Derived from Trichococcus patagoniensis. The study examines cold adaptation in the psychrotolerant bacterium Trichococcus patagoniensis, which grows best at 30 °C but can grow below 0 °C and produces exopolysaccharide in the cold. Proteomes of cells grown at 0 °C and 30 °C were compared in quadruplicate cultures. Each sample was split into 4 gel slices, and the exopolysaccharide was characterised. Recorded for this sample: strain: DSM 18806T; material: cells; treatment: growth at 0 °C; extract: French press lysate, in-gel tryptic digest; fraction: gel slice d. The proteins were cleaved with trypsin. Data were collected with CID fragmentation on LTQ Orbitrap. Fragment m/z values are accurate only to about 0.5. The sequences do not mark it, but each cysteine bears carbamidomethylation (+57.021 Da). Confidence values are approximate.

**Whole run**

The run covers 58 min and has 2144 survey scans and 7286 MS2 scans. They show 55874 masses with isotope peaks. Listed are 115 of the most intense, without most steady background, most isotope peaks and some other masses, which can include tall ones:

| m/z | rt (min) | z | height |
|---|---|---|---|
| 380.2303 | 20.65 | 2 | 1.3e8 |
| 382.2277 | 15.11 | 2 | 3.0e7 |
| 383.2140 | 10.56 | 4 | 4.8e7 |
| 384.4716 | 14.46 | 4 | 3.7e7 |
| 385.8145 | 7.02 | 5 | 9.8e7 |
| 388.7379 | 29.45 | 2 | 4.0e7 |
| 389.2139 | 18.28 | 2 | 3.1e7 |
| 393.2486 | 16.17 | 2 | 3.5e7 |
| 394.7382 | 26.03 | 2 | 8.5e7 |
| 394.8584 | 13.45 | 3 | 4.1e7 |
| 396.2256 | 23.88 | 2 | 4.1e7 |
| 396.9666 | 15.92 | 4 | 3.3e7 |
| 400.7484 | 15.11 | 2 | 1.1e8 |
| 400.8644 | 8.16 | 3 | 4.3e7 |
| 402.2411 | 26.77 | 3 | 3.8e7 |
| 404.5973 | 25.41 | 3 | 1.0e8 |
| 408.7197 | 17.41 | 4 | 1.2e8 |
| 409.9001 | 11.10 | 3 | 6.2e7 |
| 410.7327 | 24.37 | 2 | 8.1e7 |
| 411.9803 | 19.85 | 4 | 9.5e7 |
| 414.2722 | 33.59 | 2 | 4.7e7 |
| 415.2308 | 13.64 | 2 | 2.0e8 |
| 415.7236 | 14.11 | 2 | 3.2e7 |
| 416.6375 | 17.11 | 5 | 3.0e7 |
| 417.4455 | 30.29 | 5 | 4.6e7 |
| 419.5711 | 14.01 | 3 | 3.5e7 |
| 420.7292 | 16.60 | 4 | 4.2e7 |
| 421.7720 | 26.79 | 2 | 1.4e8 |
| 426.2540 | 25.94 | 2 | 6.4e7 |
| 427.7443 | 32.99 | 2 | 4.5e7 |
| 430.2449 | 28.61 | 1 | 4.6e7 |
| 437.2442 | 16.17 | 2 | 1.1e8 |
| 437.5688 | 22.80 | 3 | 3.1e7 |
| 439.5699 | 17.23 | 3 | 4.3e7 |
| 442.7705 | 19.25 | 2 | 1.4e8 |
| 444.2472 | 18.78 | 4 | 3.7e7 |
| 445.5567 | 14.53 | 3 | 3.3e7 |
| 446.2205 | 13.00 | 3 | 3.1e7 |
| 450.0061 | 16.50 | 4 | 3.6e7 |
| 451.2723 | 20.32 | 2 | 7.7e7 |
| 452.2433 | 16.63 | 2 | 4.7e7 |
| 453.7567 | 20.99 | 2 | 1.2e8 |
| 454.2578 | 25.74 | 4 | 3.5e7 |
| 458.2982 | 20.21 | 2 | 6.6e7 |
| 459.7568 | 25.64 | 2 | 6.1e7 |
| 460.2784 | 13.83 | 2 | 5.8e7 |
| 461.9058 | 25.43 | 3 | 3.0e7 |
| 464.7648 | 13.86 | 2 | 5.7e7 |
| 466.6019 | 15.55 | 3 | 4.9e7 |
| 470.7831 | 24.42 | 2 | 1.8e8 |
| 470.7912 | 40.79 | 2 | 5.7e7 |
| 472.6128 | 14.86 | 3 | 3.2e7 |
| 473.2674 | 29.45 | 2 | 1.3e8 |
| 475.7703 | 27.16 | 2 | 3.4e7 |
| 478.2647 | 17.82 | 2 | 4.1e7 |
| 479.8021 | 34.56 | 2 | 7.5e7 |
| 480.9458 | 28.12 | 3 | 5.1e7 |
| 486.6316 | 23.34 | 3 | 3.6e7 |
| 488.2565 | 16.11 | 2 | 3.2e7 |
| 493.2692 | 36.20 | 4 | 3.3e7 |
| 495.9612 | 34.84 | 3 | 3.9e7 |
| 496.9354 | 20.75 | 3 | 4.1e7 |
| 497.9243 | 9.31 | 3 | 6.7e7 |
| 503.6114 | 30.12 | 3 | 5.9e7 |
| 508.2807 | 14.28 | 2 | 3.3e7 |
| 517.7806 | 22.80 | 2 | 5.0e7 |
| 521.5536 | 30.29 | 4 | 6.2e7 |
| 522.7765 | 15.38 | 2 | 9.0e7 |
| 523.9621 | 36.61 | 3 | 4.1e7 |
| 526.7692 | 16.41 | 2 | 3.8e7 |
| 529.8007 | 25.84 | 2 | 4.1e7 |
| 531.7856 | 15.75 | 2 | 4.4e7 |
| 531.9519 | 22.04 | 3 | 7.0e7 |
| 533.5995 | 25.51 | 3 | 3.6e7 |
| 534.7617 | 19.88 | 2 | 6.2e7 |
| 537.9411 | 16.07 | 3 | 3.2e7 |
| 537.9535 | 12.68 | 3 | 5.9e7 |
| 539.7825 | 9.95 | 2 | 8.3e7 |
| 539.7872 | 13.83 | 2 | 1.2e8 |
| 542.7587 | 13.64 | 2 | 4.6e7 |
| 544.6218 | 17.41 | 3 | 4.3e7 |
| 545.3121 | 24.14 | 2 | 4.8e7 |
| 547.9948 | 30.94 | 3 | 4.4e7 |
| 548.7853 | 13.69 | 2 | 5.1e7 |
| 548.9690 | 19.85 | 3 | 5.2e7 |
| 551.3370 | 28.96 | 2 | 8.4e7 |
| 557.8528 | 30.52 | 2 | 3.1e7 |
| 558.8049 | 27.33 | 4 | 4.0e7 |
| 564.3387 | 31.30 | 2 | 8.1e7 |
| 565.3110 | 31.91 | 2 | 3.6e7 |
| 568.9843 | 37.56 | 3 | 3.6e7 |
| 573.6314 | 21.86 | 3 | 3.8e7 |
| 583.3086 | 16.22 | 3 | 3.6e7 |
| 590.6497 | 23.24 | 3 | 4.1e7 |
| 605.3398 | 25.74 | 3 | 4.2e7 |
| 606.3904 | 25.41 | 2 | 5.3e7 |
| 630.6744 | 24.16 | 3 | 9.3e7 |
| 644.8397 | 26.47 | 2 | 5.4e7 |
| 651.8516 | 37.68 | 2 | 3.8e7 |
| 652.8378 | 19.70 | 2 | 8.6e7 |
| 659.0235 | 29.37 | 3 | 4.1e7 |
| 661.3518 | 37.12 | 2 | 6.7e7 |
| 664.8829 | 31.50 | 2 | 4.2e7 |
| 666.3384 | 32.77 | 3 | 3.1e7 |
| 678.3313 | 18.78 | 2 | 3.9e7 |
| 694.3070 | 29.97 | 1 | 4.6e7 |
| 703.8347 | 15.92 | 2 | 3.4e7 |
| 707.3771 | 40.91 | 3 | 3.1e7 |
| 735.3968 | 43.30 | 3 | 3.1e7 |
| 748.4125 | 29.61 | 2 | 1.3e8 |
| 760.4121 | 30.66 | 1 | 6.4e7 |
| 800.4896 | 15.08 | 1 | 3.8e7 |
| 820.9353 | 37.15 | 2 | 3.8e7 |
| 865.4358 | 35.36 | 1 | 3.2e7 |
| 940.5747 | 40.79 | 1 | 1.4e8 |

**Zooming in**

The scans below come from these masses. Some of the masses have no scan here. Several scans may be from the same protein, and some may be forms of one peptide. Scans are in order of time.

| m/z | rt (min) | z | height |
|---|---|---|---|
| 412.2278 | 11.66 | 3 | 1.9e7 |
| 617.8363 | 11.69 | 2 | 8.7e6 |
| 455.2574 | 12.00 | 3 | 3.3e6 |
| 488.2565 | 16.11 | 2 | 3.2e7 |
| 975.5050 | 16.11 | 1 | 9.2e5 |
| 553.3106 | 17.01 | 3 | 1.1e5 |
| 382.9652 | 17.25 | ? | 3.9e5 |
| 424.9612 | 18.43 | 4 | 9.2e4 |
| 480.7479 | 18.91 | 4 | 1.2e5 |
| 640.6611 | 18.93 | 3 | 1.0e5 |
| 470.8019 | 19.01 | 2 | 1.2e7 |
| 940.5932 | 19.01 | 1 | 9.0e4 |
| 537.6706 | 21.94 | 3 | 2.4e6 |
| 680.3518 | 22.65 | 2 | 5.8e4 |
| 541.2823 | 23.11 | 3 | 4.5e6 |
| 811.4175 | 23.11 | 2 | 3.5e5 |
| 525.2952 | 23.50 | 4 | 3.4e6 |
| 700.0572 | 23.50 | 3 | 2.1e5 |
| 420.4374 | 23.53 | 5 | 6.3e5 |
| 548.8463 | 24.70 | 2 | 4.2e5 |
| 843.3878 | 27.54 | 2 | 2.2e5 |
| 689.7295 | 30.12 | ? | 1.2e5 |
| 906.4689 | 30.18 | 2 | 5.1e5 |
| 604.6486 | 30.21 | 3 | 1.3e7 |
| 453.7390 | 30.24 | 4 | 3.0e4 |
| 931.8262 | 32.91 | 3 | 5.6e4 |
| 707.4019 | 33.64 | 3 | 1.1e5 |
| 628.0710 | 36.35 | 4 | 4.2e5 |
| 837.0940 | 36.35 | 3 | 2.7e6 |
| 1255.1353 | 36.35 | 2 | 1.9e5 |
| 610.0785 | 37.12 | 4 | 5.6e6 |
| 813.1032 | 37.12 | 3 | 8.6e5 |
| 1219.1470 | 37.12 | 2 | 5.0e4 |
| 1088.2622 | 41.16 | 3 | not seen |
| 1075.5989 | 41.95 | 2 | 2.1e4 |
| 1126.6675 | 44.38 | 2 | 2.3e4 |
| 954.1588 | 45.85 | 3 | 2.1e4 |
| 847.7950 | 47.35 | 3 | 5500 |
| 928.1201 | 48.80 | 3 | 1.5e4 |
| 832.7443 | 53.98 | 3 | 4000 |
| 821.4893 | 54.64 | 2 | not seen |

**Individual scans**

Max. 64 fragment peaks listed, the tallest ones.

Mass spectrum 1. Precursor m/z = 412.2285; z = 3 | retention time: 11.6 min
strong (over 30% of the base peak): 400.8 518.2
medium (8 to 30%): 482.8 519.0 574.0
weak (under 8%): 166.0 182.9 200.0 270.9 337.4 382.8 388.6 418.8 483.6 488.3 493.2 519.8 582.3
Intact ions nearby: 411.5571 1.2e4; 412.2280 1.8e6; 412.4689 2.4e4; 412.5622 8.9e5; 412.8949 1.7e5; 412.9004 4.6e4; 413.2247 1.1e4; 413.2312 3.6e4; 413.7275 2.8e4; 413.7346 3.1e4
Proposed peptides: {"AQAQYIATGRR": "99%"}
From: Small ribosomal subunit protein uS9 (rpsI, A0A2T5IHG6)
Interpreted peaks: 166.0 is y2^2+, 182.9 is b2-17, 200.0 is b2, 388.6 is y10^3+, 482.8 is y8^2+, 518.2 is y9^2+, 582.3 is y10^2+

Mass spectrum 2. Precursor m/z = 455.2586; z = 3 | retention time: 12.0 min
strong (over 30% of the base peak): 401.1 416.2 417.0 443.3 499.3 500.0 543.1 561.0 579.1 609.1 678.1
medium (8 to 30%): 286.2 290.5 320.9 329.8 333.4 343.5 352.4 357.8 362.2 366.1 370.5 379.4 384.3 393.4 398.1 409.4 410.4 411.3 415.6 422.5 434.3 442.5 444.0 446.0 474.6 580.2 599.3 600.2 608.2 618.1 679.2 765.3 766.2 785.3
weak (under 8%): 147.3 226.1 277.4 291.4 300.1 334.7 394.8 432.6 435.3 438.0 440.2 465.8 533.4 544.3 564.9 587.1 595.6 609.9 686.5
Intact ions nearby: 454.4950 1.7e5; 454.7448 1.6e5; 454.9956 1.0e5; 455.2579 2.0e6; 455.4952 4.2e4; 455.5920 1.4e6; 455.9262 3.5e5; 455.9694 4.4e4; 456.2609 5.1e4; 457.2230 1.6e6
Proposed peptides: {"DKKQVSVYPTAK": "99%"}
From: Large ribosomal subunit protein bL27 (rpmA, A0A2T5IR69)
Interpreted peaks: 300.1 is b5^2+, 334.7 is b6-18^2+, 343.5 is b6^2+, 384.3 is b7-18^2+, 393.4 is b7^2+, 398.1 is y4-18, 416.2 is y4, 417.0 is y11^3+, 432.6 is y8^2+, 465.8 is b8-18^2+, 474.6 is b8^2+, 500.0 is b4, 561.0 is y10^2+, 564.9 is b10-18^2+, 579.1 is y5, 580.2 is y5 isotope, 599.3 is b5, 609.1 is b11^2+, 678.1 is y6, 679.2 is y6 isotope, 765.3 is y7, 766.2 is y7 isotope, 785.3 is b7

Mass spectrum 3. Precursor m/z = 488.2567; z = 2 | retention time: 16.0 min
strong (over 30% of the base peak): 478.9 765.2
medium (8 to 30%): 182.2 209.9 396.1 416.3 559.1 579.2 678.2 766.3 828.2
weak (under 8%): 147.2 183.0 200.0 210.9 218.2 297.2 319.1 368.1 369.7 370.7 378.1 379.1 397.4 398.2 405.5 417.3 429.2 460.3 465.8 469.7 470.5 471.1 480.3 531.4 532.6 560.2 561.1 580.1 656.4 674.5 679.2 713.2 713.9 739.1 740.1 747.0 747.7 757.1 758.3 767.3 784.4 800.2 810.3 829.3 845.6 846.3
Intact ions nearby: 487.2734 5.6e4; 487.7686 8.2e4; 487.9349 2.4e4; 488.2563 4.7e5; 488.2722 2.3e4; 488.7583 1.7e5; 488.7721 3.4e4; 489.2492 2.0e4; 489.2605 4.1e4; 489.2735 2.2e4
Against scan 2, this peptide measures about 388.26 Da lighter. Shared peaks include scan 2's y4, y5, y6 and y7.
Proposed peptides: {"(pyro)-QVSVYPTAK": "90%"}
From: Large ribosomal subunit protein bL27 (rpmA, A0A2T5IR69)
Interpreted peaks: 218.2 is y2, 398.2 is y4-18, 416.3 is y4, 417.3 is y4 isotope, 478.9 is parent-18^2+, 561.1 is y5-18, 579.2 is y5, 580.1 is y5 isotope, 678.2 is y6, 679.2 is y6 isotope, 765.2 is y7, 766.3 is y7 isotope, 846.3 is y8-18

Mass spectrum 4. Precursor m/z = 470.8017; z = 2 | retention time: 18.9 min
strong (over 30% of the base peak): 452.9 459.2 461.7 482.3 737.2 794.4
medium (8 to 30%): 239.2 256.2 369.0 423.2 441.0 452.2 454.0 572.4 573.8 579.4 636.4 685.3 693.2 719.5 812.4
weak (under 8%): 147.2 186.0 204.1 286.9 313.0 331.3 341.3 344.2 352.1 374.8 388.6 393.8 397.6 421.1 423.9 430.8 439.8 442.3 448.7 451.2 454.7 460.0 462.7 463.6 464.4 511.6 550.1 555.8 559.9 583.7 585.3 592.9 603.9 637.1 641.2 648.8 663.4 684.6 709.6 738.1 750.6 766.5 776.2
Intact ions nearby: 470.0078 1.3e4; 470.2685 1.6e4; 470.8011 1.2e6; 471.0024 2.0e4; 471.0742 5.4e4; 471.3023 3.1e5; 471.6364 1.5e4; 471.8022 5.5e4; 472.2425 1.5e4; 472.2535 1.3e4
Proposed peptides: {"VRLLPGTGK": "99%"}
From: Small ribosomal subunit protein uS9 (rpsI, A0A2T5IHG6)
Interpreted peaks: 147.2 is y1, 204.1 is y2, 239.2 is b2-17, 256.2 is b2, 341.3 is a3, 344.2 is y4-18, 352.1 is b3-17, 369.0 is b3, 459.2 is y5, 460.0 is y5 isotope, 461.7 is parent-18^2+, 464.4 is b4-18, 482.3 is b4, 572.4 is y6, 579.4 is b5, 636.4 is b6, 685.3 is y7, 719.5 is b7-18, 737.2 is b7, 738.1 is b7 isotope, 794.4 is b8

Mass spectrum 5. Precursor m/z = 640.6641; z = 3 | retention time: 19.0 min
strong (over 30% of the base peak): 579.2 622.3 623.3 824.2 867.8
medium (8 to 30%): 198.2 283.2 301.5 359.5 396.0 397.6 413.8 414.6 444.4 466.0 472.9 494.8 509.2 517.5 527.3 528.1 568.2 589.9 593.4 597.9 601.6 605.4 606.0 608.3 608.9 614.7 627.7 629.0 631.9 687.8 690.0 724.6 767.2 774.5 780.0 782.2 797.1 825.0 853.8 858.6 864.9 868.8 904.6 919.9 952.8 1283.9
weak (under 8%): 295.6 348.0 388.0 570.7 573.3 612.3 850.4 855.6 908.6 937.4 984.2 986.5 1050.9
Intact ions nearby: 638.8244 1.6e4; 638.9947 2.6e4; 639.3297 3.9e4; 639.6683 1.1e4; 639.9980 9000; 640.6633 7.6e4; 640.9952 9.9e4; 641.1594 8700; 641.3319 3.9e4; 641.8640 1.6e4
Proposed peptides: {"NASAESEKSEIEKLQTR": "90%"}
From: Uncharacterized protein (C8U37_101248, A0A2T5IRF7)
Interpreted peaks: 388.0 is y6^2+, 517.5 is b10^2+ or y4, 579.2 is y15^3+, 724.6 is y12^2+, 774.5 is y6, 824.2 is y14^2+, 867.8 is y15^2+

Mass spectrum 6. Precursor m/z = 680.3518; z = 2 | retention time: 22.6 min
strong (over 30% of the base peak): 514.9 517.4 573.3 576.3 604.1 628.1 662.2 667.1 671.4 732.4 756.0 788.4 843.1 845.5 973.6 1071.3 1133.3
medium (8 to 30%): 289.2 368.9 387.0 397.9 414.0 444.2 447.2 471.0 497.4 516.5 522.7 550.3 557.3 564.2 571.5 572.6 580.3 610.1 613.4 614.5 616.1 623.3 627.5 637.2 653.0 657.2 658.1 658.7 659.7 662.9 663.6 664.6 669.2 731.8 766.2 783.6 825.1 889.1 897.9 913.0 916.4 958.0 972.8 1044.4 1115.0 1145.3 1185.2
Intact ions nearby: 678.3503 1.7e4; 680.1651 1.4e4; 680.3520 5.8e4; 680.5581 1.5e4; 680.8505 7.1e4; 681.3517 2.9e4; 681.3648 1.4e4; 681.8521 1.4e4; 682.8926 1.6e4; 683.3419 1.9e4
Proposed peptides: {"IIDETIVEENGK": "90%"}
From: tRNA (Adenine22-N1)-methyltransferase (C8U37_10793, A0A2T5ILM6)
Interpreted peaks: 447.2 is y4, 471.0 is b4, 576.3 is y5, 657.2 is y6-18 or a6, 667.1 is b6-18, 671.4 is parent-18^2+, 788.4 is y7, 889.1 is y8, 1133.3 is y10

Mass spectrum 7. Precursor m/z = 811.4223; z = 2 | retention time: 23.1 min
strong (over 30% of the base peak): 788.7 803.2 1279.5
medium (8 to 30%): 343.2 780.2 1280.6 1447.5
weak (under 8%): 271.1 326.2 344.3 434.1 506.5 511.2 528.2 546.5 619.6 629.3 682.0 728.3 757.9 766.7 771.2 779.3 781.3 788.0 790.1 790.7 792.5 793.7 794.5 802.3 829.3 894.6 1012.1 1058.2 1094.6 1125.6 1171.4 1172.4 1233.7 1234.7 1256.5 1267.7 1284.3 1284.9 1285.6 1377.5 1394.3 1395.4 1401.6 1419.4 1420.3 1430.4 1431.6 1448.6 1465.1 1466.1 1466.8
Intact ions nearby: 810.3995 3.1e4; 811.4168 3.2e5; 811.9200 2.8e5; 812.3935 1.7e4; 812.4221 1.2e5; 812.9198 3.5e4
Proposed peptides: {"RADGQTVTGGS(fo)ILYR": "85%", "something else": "15%"}
From: Large ribosomal subunit protein bL27 (rpmA, A0A2T5IR69)
Interpreted peaks: 343.2 is b3, 528.2 is b5, 728.3 is b7, 802.3 is parent-18^2+, 803.2 is parent-17^2+, 1171.4 is b12, 1172.4 is b12 isotope, 1279.5 is y12, 1280.6 is y12 isotope, 1430.4 is b14-17, 1431.6 is b14-17 isotope, 1447.5 is b14

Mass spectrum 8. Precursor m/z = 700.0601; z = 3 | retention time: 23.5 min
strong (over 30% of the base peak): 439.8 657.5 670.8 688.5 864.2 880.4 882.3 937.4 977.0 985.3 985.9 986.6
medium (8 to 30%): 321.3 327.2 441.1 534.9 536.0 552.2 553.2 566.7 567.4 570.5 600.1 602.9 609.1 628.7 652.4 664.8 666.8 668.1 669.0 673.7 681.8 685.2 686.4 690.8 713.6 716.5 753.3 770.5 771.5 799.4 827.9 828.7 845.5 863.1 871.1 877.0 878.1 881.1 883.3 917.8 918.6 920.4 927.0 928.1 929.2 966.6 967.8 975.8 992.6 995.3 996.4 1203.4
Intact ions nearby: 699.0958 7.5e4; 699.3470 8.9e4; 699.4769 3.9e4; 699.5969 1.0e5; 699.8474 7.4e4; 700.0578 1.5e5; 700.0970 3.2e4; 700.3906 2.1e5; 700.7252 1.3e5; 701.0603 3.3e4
Proposed peptides: {"KPIAEEKVAHLESYGVTVK": "99%"}
From: 3-oxoacyl-[acyl-carrier-protein] reductase (C8U37_10975, A0A2T5IKF3)
Interpreted peaks: 321.3 is b3-18, 552.2 is b10^2+, 566.7 is y10^2+, 609.1 is b11^2+, 657.5 is y18^3+, 673.7 is b12^2+, 753.3 is y7, 877.0 is b16^2+, 880.4 is y16^2+, 882.3 is y8, 883.3 is y8 isotope, 927.0 is b17^2+, 937.4 is y17^2+, 966.6 is b9, 985.9 is y18^2+, 1203.4 is y11

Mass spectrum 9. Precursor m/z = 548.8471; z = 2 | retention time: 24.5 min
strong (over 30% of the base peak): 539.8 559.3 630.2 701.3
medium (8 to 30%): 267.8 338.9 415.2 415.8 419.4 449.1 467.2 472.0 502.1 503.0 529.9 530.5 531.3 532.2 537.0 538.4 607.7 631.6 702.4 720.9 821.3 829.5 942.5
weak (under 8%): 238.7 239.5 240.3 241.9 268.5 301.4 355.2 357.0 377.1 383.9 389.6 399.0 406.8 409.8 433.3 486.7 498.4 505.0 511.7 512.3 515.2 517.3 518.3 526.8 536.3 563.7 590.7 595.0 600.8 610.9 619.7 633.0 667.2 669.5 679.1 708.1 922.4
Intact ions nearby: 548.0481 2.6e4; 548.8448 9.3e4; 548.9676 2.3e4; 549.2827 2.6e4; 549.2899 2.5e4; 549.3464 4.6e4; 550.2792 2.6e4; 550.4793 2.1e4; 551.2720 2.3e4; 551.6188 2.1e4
Proposed peptides: {"GPLKAAGLLTR": "99%"}
From: Small ribosomal subunit protein uS9 (rpsI, A0A2T5IHG6)
Interpreted peaks: 267.8 is b3, 415.2 is y8^2+, 449.1 is b5-18, 467.2 is b5, 472.0 is y9^2+, 502.1 is y4, 538.4 is b6, 539.8 is parent-18^2+, 559.3 is y5, 630.2 is y6, 701.3 is y7, 702.4 is y7 isotope, 821.3 is b9, 829.5 is y8, 922.4 is b10, 942.5 is y9

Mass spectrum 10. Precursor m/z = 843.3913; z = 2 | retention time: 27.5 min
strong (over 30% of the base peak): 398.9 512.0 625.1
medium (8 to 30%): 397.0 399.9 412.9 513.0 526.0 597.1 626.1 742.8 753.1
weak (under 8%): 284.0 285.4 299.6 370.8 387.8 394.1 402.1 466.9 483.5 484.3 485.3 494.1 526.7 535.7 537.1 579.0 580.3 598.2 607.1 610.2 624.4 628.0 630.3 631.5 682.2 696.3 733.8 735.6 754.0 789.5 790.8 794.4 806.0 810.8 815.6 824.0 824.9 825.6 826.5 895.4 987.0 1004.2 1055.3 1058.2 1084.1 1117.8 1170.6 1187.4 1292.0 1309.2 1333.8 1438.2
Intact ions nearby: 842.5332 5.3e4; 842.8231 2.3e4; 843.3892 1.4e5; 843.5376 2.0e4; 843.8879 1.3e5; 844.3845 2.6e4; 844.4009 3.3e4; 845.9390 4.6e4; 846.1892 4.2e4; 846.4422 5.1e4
Proposed peptides: {"SNPEAEYNVSAFETK": "90%"}
From: UPF0298 protein C8U37_101231 (C8U37_101231, A0A2T5IRG8)
Interpreted peaks: 610.2 is b6-18, 682.2 is y6, 742.8 is y13^2+, 895.4 is y8, 1170.6 is y10-17, 1187.4 is y10

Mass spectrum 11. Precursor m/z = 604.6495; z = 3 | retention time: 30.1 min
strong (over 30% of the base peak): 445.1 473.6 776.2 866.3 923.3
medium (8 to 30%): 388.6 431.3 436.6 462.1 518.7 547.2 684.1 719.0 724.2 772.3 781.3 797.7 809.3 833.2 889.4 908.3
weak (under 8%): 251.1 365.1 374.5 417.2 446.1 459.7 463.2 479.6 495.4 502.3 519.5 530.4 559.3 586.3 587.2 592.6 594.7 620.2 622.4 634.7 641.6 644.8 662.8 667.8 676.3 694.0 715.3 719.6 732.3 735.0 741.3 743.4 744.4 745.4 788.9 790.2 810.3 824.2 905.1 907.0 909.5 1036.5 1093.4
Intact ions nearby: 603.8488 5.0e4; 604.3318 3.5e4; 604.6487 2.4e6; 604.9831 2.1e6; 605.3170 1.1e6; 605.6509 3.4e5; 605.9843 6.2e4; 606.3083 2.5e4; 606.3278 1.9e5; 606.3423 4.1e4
Proposed peptides: {"IHPGTNVGIGGDDTLFAK": "99%"}
From: Large ribosomal subunit protein bL27 (rpmA, A0A2T5IR69)
Interpreted peaks: 251.1 is b2, 365.1 is y3, 388.6 is b8^2+, 436.6 is b9-17^2+ or b9-18^2+, 445.1 is b9^2+, 462.1 is y9^2+, 473.6 is b10^2+, 502.3 is b11^2+, 518.7 is y10^2+, 547.2 is y11^2+, 620.2 is b6, 667.8 is b14^2+, 676.3 is y6-18, 772.3 is y16-18^2+, 776.2 is b8, 781.3 is y16^2+, 797.7 is b16^2+, 809.3 is y7, 810.3 is y7 isotope, 833.2 is b17^2+, 866.3 is y8, 889.4 is b9, 923.3 is y9, 1036.5 is y10, 1093.4 is y11

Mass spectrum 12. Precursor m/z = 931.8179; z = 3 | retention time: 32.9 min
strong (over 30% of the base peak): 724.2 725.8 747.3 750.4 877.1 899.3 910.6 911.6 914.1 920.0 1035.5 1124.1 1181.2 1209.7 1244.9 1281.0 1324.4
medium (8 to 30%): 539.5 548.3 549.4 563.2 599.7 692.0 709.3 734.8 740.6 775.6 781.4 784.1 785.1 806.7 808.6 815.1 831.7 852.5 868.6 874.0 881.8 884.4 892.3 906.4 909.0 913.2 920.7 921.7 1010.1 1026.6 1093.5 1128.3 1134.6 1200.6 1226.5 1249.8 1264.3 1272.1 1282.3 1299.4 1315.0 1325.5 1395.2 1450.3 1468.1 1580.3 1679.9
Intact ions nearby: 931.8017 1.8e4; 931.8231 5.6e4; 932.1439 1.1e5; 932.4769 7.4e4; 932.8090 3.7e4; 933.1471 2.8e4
Proposed peptides: {"QRAGSIINISSVVGETGNTGQANYAASK": "99%"}
From: 3-oxoacyl-[acyl-carrier-protein] reductase (C8U37_10975, A0A2T5IKF3)
Interpreted peaks: 692.0 is b14^2+, 724.2 is y7, 734.8 is y15^2+, 747.3 is b15-18^2+, 784.1 is y16^2+, 806.7 is b16^2+, 877.1 is y18^2+, 892.3 is b18^2+, 909.0 is y9, 1010.1 is y10, 1035.5 is b21^2+, 1124.1 is y11, 1128.3 is b23^2+, 1181.2 is y12, 1209.7 is b24^2+, 1226.5 is b12, 1244.9 is b25^2+, 1264.3 is y13-18, 1281.0 is b26^2+, 1282.3 is y13, 1315.0 is b27-18^2+, 1324.4 is b27^2+

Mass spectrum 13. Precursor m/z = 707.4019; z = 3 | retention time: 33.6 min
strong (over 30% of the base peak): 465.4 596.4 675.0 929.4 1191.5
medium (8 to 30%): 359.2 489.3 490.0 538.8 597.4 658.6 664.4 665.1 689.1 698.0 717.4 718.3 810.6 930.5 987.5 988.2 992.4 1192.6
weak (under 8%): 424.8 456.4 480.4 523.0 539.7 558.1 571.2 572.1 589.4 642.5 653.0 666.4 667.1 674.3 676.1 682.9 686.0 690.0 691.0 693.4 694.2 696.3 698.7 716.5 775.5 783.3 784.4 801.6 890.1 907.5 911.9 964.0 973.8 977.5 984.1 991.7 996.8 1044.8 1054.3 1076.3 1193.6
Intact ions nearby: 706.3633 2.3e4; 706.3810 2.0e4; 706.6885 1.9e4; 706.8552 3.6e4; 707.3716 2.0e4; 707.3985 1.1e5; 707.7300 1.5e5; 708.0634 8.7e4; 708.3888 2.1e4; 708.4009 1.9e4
Proposed peptides: {"HGISRALLEVDPDFRGPLK": "90%"}
From: Small ribosomal subunit protein uS9 (rpsI, A0A2T5IHG6)
Interpreted peaks: 359.2 is y6^2+ or b7-18^2+, 465.4 is y8^2+, 489.3 is b9^2+, 538.8 is b10^2+, 596.4 is b11^2+, 717.4 is y6, 718.3 is y6 isotope, 929.4 is y8, 930.5 is y8 isotope, 977.5 is b9, 987.5 is b18^2+, 992.4 is y18^2+, 1191.5 is b11, 1192.6 is b11 isotope

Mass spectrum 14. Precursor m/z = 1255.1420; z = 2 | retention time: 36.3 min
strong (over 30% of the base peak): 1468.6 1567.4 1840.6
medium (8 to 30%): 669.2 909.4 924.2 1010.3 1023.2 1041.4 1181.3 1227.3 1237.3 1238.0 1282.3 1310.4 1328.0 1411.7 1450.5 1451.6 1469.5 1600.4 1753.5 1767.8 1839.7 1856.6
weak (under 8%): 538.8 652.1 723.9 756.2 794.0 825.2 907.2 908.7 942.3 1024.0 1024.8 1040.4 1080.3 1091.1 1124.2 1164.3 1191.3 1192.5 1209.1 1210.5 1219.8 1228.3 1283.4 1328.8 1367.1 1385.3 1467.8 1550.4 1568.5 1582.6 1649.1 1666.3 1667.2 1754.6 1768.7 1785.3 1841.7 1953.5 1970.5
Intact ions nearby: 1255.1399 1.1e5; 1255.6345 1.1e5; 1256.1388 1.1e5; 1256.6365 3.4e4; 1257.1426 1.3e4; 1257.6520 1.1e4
Compared with scan 12, the neutral mass is about 284.16 Da lighter. The peaks in common include that scan's y9, y10, y11, y12 and y13. Shifted by that mass: scan 12's b12 to 942.3 (b10 here).
Proposed peptides: {"AGSIINISSVVGETGNTGQANYAASK": "99%"}
From: 3-oxoacyl-[acyl-carrier-protein] reductase (C8U37_10975, A0A2T5IKF3)
Interpreted peaks: 652.1 is b7-17, 669.2 is b7, 756.2 is b8, 825.2 is b9-18, 909.4 is y9, 924.2 is b10-18, 942.3 is b10, 1010.3 is y10, 1023.2 is b11-18, 1024.0 is b11-18 isotope, 1041.4 is b11, 1080.3 is b12-18, 1124.2 is y11, 1164.3 is y12-17, 1181.3 is y12, 1227.3 is b13, 1228.3 is b13 isotope, 1282.3 is y13, 1283.4 is y13 isotope, 1310.4 is b14-18, 1385.3 is b15, 1450.5 is y15-18, 1468.6 is y15, 1469.5 is y15 isotope, 1550.4 is y16-17, 1567.4 is y16, 1568.5 is y16 isotope, 1582.6 is b17-18, 1600.4 is b17, 1753.5 is y18, 1754.6 is y18 isotope, 1767.8 is b19-18, 1839.7 is b20-17, 1840.6 is y19, 1841.7 is y19 isotope, 1856.6 is b20

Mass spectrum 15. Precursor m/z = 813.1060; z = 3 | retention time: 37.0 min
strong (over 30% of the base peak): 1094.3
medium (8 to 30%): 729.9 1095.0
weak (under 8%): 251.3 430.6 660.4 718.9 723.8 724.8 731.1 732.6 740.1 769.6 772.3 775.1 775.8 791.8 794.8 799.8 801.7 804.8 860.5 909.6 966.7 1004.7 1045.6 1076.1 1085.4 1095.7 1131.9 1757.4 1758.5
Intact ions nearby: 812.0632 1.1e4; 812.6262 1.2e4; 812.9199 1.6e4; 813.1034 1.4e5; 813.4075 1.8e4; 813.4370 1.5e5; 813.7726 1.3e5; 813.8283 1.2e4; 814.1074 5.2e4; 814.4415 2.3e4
Compared with scan 11, this peptide measures about 625.37 Da heavier. Recurring here: that scan's b2. Shifted by that mass, divided by the ion's charge: that scan's y9^2+ to 775.1 (y15^2+ here), y16^2+ to 1094.3 (y22^2+ here).
Proposed peptides: {"IHPGTNVGIGGDDTLFAKVDGVVR": "90%"}
From: Large ribosomal subunit protein bL27 (rpmA, A0A2T5IR69)
Interpreted peaks: 251.3 is b2, 729.9 is y22^3+, 775.1 is y15^2+, 775.8 is y23^3+, 1045.6 is y21^2+, 1094.3 is y22^2+

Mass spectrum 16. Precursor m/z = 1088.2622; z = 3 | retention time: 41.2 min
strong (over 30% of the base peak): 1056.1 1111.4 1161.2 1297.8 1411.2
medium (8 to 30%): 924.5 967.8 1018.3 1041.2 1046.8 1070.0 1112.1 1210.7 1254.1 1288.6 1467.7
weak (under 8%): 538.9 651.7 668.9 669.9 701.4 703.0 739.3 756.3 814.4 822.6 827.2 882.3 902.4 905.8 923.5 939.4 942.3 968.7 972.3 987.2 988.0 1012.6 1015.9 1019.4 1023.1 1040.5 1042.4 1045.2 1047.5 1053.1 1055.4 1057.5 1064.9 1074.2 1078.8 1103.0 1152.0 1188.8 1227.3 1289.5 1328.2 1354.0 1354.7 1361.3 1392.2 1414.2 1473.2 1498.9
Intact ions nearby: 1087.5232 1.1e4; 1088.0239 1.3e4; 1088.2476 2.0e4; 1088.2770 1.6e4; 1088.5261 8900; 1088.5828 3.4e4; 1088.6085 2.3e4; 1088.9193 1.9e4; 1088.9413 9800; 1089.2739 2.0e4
Relative to scan 14, this peptide measures about 753.50 Da heavier. The peaks in common include scan 14's b8, b10, b11 and b13.
Proposed peptides: {"AGSIINISSVVGETGNTGQANYAASKAGIIGLTK": "90%"}
From: 3-oxoacyl-[acyl-carrier-protein] reductase (C8U37_10975, A0A2T5IKF3)
Interpreted peaks: 756.3 is b8, 939.4 is y19^2+, 942.3 is b10, 967.8 is y20^2+, 1018.3 is y21^2+, 1040.5 is y11-18, 1041.2 is b11, 1042.4 is b11 isotope, 1111.4 is y23^2+, 1161.2 is y24^2+, 1210.7 is y25^2+, 1227.3 is b13, 1254.1 is y26^2+, 1288.6 is y27-18^2+, 1297.8 is y27^2+, 1354.0 is y28^2+, 1411.2 is y29^2+, 1467.7 is y30^2+

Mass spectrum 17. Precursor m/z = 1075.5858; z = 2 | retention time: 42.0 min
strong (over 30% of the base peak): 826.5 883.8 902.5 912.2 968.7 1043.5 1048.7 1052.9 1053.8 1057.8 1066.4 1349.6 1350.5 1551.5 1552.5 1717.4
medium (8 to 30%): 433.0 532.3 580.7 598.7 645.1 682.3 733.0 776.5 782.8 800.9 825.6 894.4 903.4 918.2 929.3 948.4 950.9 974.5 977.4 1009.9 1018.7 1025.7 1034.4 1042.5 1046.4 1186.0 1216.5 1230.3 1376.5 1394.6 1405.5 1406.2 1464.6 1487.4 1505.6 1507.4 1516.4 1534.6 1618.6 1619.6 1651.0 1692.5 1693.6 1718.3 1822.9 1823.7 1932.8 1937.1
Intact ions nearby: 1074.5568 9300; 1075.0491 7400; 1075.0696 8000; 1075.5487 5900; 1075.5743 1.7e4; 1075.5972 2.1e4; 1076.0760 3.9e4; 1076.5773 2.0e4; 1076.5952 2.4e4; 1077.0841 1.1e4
Proposed peptides: {"TLLGDVSDFQTAKEIVSQAK": "90%"}
From: 3-oxoacyl-[acyl-carrier-protein] reductase (C8U37_10975, A0A2T5IKF3)
Interpreted peaks: 433.0 is y4, 532.3 is y5, 645.1 is y6, 733.0 is y13^2+, 776.5 is y14^2+, 883.8 is y16^2+, 902.5 is y8, 903.4 is y8 isotope, 912.2 is y17^2+, 948.4 is b9, 968.7 is y18^2+, 1066.4 is parent-18^2+, 1349.6 is y12, 1350.5 is y12 isotope, 1376.5 is b13, 1464.6 is y13, 1505.6 is b14, 1534.6 is y14-17, 1551.5 is y14, 1552.5 is y14 isotope, 1618.6 is b15, 1619.6 is b15 isotope, 1651.0 is y15, 1822.9 is y17, 1823.7 is y17 isotope, 1932.8 is b18

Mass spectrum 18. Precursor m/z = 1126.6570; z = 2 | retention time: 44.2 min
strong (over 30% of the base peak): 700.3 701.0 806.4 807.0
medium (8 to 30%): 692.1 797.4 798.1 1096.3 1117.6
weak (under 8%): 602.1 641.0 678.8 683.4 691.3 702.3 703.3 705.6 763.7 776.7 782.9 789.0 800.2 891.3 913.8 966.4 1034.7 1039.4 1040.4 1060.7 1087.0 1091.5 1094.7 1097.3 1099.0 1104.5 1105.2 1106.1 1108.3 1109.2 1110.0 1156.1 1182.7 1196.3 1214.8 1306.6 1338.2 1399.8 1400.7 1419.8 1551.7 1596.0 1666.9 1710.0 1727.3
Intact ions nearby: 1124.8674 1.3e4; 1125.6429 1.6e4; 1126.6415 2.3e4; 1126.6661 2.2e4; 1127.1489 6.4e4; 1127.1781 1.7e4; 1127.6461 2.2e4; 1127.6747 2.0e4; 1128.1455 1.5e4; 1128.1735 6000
Proposed peptides: {"ALLEVDPDFRGPLKAAGLLTR": "90%"}
From: Small ribosomal subunit protein uS9 (rpsI, A0A2T5IHG6)
Interpreted peaks: 691.3 is y13-18^2+, 700.3 is y13^2+, 701.0 is y7, 797.4 is y15-18^2+, 806.4 is y15^2+, 913.8 is y17^2+, 1091.5 is y20^2+, 1096.3 is y11, 1097.3 is y11 isotope, 1117.6 is parent-18^2+, 1399.8 is y13, 1400.7 is y13 isotope

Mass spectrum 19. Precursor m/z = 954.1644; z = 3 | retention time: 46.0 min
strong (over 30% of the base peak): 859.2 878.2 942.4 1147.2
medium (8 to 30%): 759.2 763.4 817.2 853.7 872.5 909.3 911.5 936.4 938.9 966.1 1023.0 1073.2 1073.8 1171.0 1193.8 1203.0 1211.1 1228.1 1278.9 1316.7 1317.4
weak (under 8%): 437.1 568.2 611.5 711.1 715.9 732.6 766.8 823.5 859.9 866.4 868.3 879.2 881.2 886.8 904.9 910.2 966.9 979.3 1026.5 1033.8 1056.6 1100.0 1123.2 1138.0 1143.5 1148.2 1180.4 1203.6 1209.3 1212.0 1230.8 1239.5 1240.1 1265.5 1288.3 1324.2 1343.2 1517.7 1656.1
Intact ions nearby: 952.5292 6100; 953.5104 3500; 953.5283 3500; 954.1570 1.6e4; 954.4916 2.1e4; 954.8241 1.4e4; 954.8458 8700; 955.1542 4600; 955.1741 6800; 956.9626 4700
Proposed peptides: {"IDGPGQFTNLNADSSLSKEEIAAILEK": "99%"}
From: Putative bacteriocin transport accessory protein (C8U37_11736, A0A2T5IF17)
Interpreted peaks: 568.2 is b6, 817.2 is y15^2+, 859.2 is y24^3+ or b17^2+, 878.2 is y25^3+, 909.3 is y17^2+, 966.1 is y18^2+, 1023.0 is y19^2+, 1026.5 is b10-17, 1073.8 is y20^2+, 1143.5 is y10, 1147.2 is y21^2+, 1171.0 is b23-18^2+, 1180.4 is b23^2+, 1211.1 is y22^2+, 1288.3 is y24^2+, 1316.7 is y25^2+

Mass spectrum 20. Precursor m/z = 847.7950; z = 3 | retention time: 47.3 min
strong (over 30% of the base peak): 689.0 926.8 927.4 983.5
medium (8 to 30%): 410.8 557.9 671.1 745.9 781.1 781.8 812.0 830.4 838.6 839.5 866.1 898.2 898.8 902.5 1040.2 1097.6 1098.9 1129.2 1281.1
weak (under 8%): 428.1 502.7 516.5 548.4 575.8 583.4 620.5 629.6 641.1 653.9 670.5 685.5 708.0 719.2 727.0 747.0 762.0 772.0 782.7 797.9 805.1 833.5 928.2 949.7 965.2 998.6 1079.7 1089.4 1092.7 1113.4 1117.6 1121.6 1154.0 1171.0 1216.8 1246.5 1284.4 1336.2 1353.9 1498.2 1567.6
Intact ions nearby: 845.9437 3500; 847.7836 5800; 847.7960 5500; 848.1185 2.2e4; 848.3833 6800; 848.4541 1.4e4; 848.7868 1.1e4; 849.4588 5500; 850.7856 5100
Proposed peptides: {"SIFDIIGPVM(ox)VGPSSSHTAGALALGK": "90%"}
From: L-serine deaminase (C8U37_10517, A0A2T5IMU5)
Interpreted peaks: 727.0 is y16^2+, 781.1 is y24^3+, 898.2 is y19^2+, 926.8 is y20^2+, 983.5 is y21^2+, 1040.2 is y22^2+, 1089.4 is b10, 1097.6 is y23^2+, 1353.9 is y15

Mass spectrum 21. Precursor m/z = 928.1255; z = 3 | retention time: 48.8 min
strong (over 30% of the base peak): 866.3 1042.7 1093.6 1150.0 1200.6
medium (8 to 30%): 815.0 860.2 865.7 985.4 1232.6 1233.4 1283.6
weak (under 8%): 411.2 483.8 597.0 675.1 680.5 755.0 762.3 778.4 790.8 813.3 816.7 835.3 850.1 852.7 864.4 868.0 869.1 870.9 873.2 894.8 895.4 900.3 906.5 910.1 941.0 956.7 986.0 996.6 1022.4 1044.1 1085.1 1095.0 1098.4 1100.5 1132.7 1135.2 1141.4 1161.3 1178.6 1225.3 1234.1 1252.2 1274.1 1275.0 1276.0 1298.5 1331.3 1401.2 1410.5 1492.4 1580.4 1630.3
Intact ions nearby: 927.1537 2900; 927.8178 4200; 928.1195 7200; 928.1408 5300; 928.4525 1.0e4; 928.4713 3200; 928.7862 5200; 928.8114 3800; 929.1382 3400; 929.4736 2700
Proposed peptides: {"GEPVTITDGAFNGLSGFVEEVDSEKGK": "90%"}
From: Transcription termination/antitermination protein NusG (nusG, A0A2T5IJC4)
Interpreted peaks: 813.3 is b8, 860.2 is y25-18^3+, 866.3 is y25^3+, 985.4 is y19^2+, 1042.7 is y20^2+, 1093.6 is y21^2+, 1150.0 is y22^2+, 1200.6 is y23^2+

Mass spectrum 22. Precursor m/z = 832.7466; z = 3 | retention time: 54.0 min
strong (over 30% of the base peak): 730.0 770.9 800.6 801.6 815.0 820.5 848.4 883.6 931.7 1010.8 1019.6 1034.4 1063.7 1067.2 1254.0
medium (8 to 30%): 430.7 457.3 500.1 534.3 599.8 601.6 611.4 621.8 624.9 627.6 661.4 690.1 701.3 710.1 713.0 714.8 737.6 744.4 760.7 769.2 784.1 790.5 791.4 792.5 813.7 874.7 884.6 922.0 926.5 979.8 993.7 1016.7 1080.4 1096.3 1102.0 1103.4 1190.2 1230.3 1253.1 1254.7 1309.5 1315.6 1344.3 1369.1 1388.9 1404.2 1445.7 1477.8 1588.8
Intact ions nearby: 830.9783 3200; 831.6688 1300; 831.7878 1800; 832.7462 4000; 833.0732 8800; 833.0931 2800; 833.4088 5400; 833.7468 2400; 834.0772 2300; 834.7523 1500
Proposed peptides: {"GITCNAIAPGFIETEMTDVLSEK": "90%"}
From: 3-oxoacyl-[acyl-carrier-protein] reductase (C8U37_10975, A0A2T5IKF3)
Interpreted peaks: 690.1 is y6, 730.0 is b7, 770.9 is y13^2+, 791.4 is y7, 848.4 is y15^2+, 883.6 is y16^2+, 1010.8 is b19^2+, 1067.2 is b20^2+, 1102.0 is b21-18^2+, 1445.7 is b14

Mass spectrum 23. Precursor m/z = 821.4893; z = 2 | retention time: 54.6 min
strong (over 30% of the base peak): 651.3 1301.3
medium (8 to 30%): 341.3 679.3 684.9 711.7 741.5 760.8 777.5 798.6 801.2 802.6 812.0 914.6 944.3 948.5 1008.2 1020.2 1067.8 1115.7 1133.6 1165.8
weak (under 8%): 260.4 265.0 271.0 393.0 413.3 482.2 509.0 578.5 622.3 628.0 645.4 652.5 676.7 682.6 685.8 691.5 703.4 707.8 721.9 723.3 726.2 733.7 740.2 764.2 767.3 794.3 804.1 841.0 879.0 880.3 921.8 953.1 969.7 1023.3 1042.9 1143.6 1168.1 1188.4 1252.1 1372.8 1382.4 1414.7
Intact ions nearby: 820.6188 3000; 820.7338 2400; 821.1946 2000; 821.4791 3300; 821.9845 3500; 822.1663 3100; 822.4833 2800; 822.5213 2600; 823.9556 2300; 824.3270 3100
Proposed peptides: {"NILPALGNEFVTLIK": "99%"}
From: Amino acid ABC transporter membrane protein (PAAT family) (C8U37_11457, A0A2T5IHL1)
Interpreted peaks: 341.3 is b3, 482.2 is y8^2+, 622.3 is b6, 651.3 is y12^2+, 679.3 is b7, 703.4 is y6-17, 1020.2 is y9, 1115.7 is y10-18, 1133.6 is y10, 1301.3 is y12, 1414.7 is y13

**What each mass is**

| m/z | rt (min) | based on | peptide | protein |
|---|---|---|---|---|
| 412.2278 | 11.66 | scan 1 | AQAQYIATGRR | rpsI |
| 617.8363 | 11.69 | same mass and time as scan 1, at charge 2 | AQAQYIATGRR | rpsI |
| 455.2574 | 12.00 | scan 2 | DKKQVSVYPTAK | rpmA |
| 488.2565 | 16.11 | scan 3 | (pyro)-QVSVYPTAK | rpmA |
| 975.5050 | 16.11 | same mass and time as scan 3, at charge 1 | (pyro)-QVSVYPTAK | rpmA |
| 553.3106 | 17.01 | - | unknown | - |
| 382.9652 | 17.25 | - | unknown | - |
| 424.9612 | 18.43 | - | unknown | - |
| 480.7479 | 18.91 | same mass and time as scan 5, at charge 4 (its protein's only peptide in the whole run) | NASAESEKSEIEKLQTR | Uncharacterized protein (A0A2T5IRF7) (rests on one peptide) |
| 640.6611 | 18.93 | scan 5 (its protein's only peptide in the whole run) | NASAESEKSEIEKLQTR | Uncharacterized protein (A0A2T5IRF7) (rests on one peptide) |
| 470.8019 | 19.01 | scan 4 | VRLLPGTGK | rpsI |
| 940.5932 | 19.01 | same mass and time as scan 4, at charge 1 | VRLLPGTGK | rpsI |
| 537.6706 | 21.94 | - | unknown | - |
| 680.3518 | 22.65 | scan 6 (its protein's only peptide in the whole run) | IIDETIVEENGK | tRNA (Adenine22-N1)-methyltransferase (A0A2T5ILM6) (rests on one peptide) |
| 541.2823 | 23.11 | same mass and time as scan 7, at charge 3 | RADGQTVTGGS(fo)ILYR | rpmA |
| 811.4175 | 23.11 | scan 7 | RADGQTVTGGS(fo)ILYR | rpmA |
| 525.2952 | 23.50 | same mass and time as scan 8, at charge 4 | KPIAEEKVAHLESYGVTVK | 3-oxoacyl-[acyl-carrier-protein] reductase (A0A2T5IKF3) |
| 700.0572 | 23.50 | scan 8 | KPIAEEKVAHLESYGVTVK | 3-oxoacyl-[acyl-carrier-protein] reductase (A0A2T5IKF3) |
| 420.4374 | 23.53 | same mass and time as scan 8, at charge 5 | KPIAEEKVAHLESYGVTVK | 3-oxoacyl-[acyl-carrier-protein] reductase (A0A2T5IKF3) |
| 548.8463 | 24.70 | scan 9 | GPLKAAGLLTR | rpsI |
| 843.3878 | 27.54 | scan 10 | SNPEAEYNVSAFETK | UPF0298 protein C8U37_101231 (A0A2T5IRG8) |
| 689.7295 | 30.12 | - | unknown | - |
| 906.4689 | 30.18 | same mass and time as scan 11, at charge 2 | IHPGTNVGIGGDDTLFAK | rpmA |
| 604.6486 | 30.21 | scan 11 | IHPGTNVGIGGDDTLFAK | rpmA |
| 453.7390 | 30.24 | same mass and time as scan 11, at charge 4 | IHPGTNVGIGGDDTLFAK | rpmA |
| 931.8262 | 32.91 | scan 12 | QRAGSIINISSVVGETGNTGQANYAASK | 3-oxoacyl-[acyl-carrier-protein] reductase (A0A2T5IKF3) |
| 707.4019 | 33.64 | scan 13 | HGISRALLEVDPDFRGPLK | rpsI |
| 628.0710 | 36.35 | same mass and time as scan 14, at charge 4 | AGSIINISSVVGETGNTGQANYAASK | 3-oxoacyl-[acyl-carrier-protein] reductase (A0A2T5IKF3) |
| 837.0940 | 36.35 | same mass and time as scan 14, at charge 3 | AGSIINISSVVGETGNTGQANYAASK | 3-oxoacyl-[acyl-carrier-protein] reductase (A0A2T5IKF3) |
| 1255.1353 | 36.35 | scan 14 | AGSIINISSVVGETGNTGQANYAASK | 3-oxoacyl-[acyl-carrier-protein] reductase (A0A2T5IKF3) |
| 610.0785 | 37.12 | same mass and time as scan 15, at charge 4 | IHPGTNVGIGGDDTLFAKVDGVVR | rpmA |
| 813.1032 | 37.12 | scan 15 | IHPGTNVGIGGDDTLFAKVDGVVR | rpmA |
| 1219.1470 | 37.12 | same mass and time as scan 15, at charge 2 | IHPGTNVGIGGDDTLFAKVDGVVR | rpmA |
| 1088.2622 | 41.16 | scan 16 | AGSIINISSVVGETGNTGQANYAASKAGIIGLTK | 3-oxoacyl-[acyl-carrier-protein] reductase (A0A2T5IKF3) |
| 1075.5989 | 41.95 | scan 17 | TLLGDVSDFQTAKEIVSQAK | 3-oxoacyl-[acyl-carrier-protein] reductase (A0A2T5IKF3) |
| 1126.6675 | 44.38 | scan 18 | ALLEVDPDFRGPLKAAGLLTR | rpsI |
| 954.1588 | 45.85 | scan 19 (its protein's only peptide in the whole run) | IDGPGQFTNLNADSSLSKEEIAAILEK | Putative bacteriocin transport accessory protein (A0A2T5IF17) (rests on one peptide) |
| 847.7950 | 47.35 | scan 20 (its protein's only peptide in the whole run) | SIFDIIGPVM(ox)VGPSSSHTAGALALGK | L-serine deaminase (A0A2T5IMU5) (rests on one peptide) |
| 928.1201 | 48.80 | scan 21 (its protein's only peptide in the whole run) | GEPVTITDGAFNGLSGFVEEVDSEKGK | nusG (rests on one peptide) |
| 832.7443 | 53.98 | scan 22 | GITCNAIAPGFIETEMTDVLSEK | 3-oxoacyl-[acyl-carrier-protein] reductase (A0A2T5IKF3) |
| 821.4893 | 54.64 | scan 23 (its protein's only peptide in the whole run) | NILPALGNEFVTLIK | Amino acid ABC transporter membrane protein (PAAT family) (A0A2T5IHL1) (rests on one peptide) |

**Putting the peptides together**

- Scans 1, 4, 9, 13 and 18: 5 peptides of Small ribosomal subunit protein uS9 (rpsI, A0A2T5IHG6). These scans cover residues 2-12, 19-27 and 81-106 of its 130 residues.
- Scans 2, 3, 7, 11 and 15: 5 peptides of Large ribosomal subunit protein bL27 (rpmA, A0A2T5IR69). These scans cover residues 33-47, 53-76 and 83-94 of its 94 residues.
- Scans 8, 12, 14, 16, 17 and 22: 6 peptides of 3-oxoacyl-[acyl-carrier-protein] reductase (C8U37_10975, A0A2T5IKF3). These scans cover residues 38-76, 130-165 and 175-197 of its 243 residues.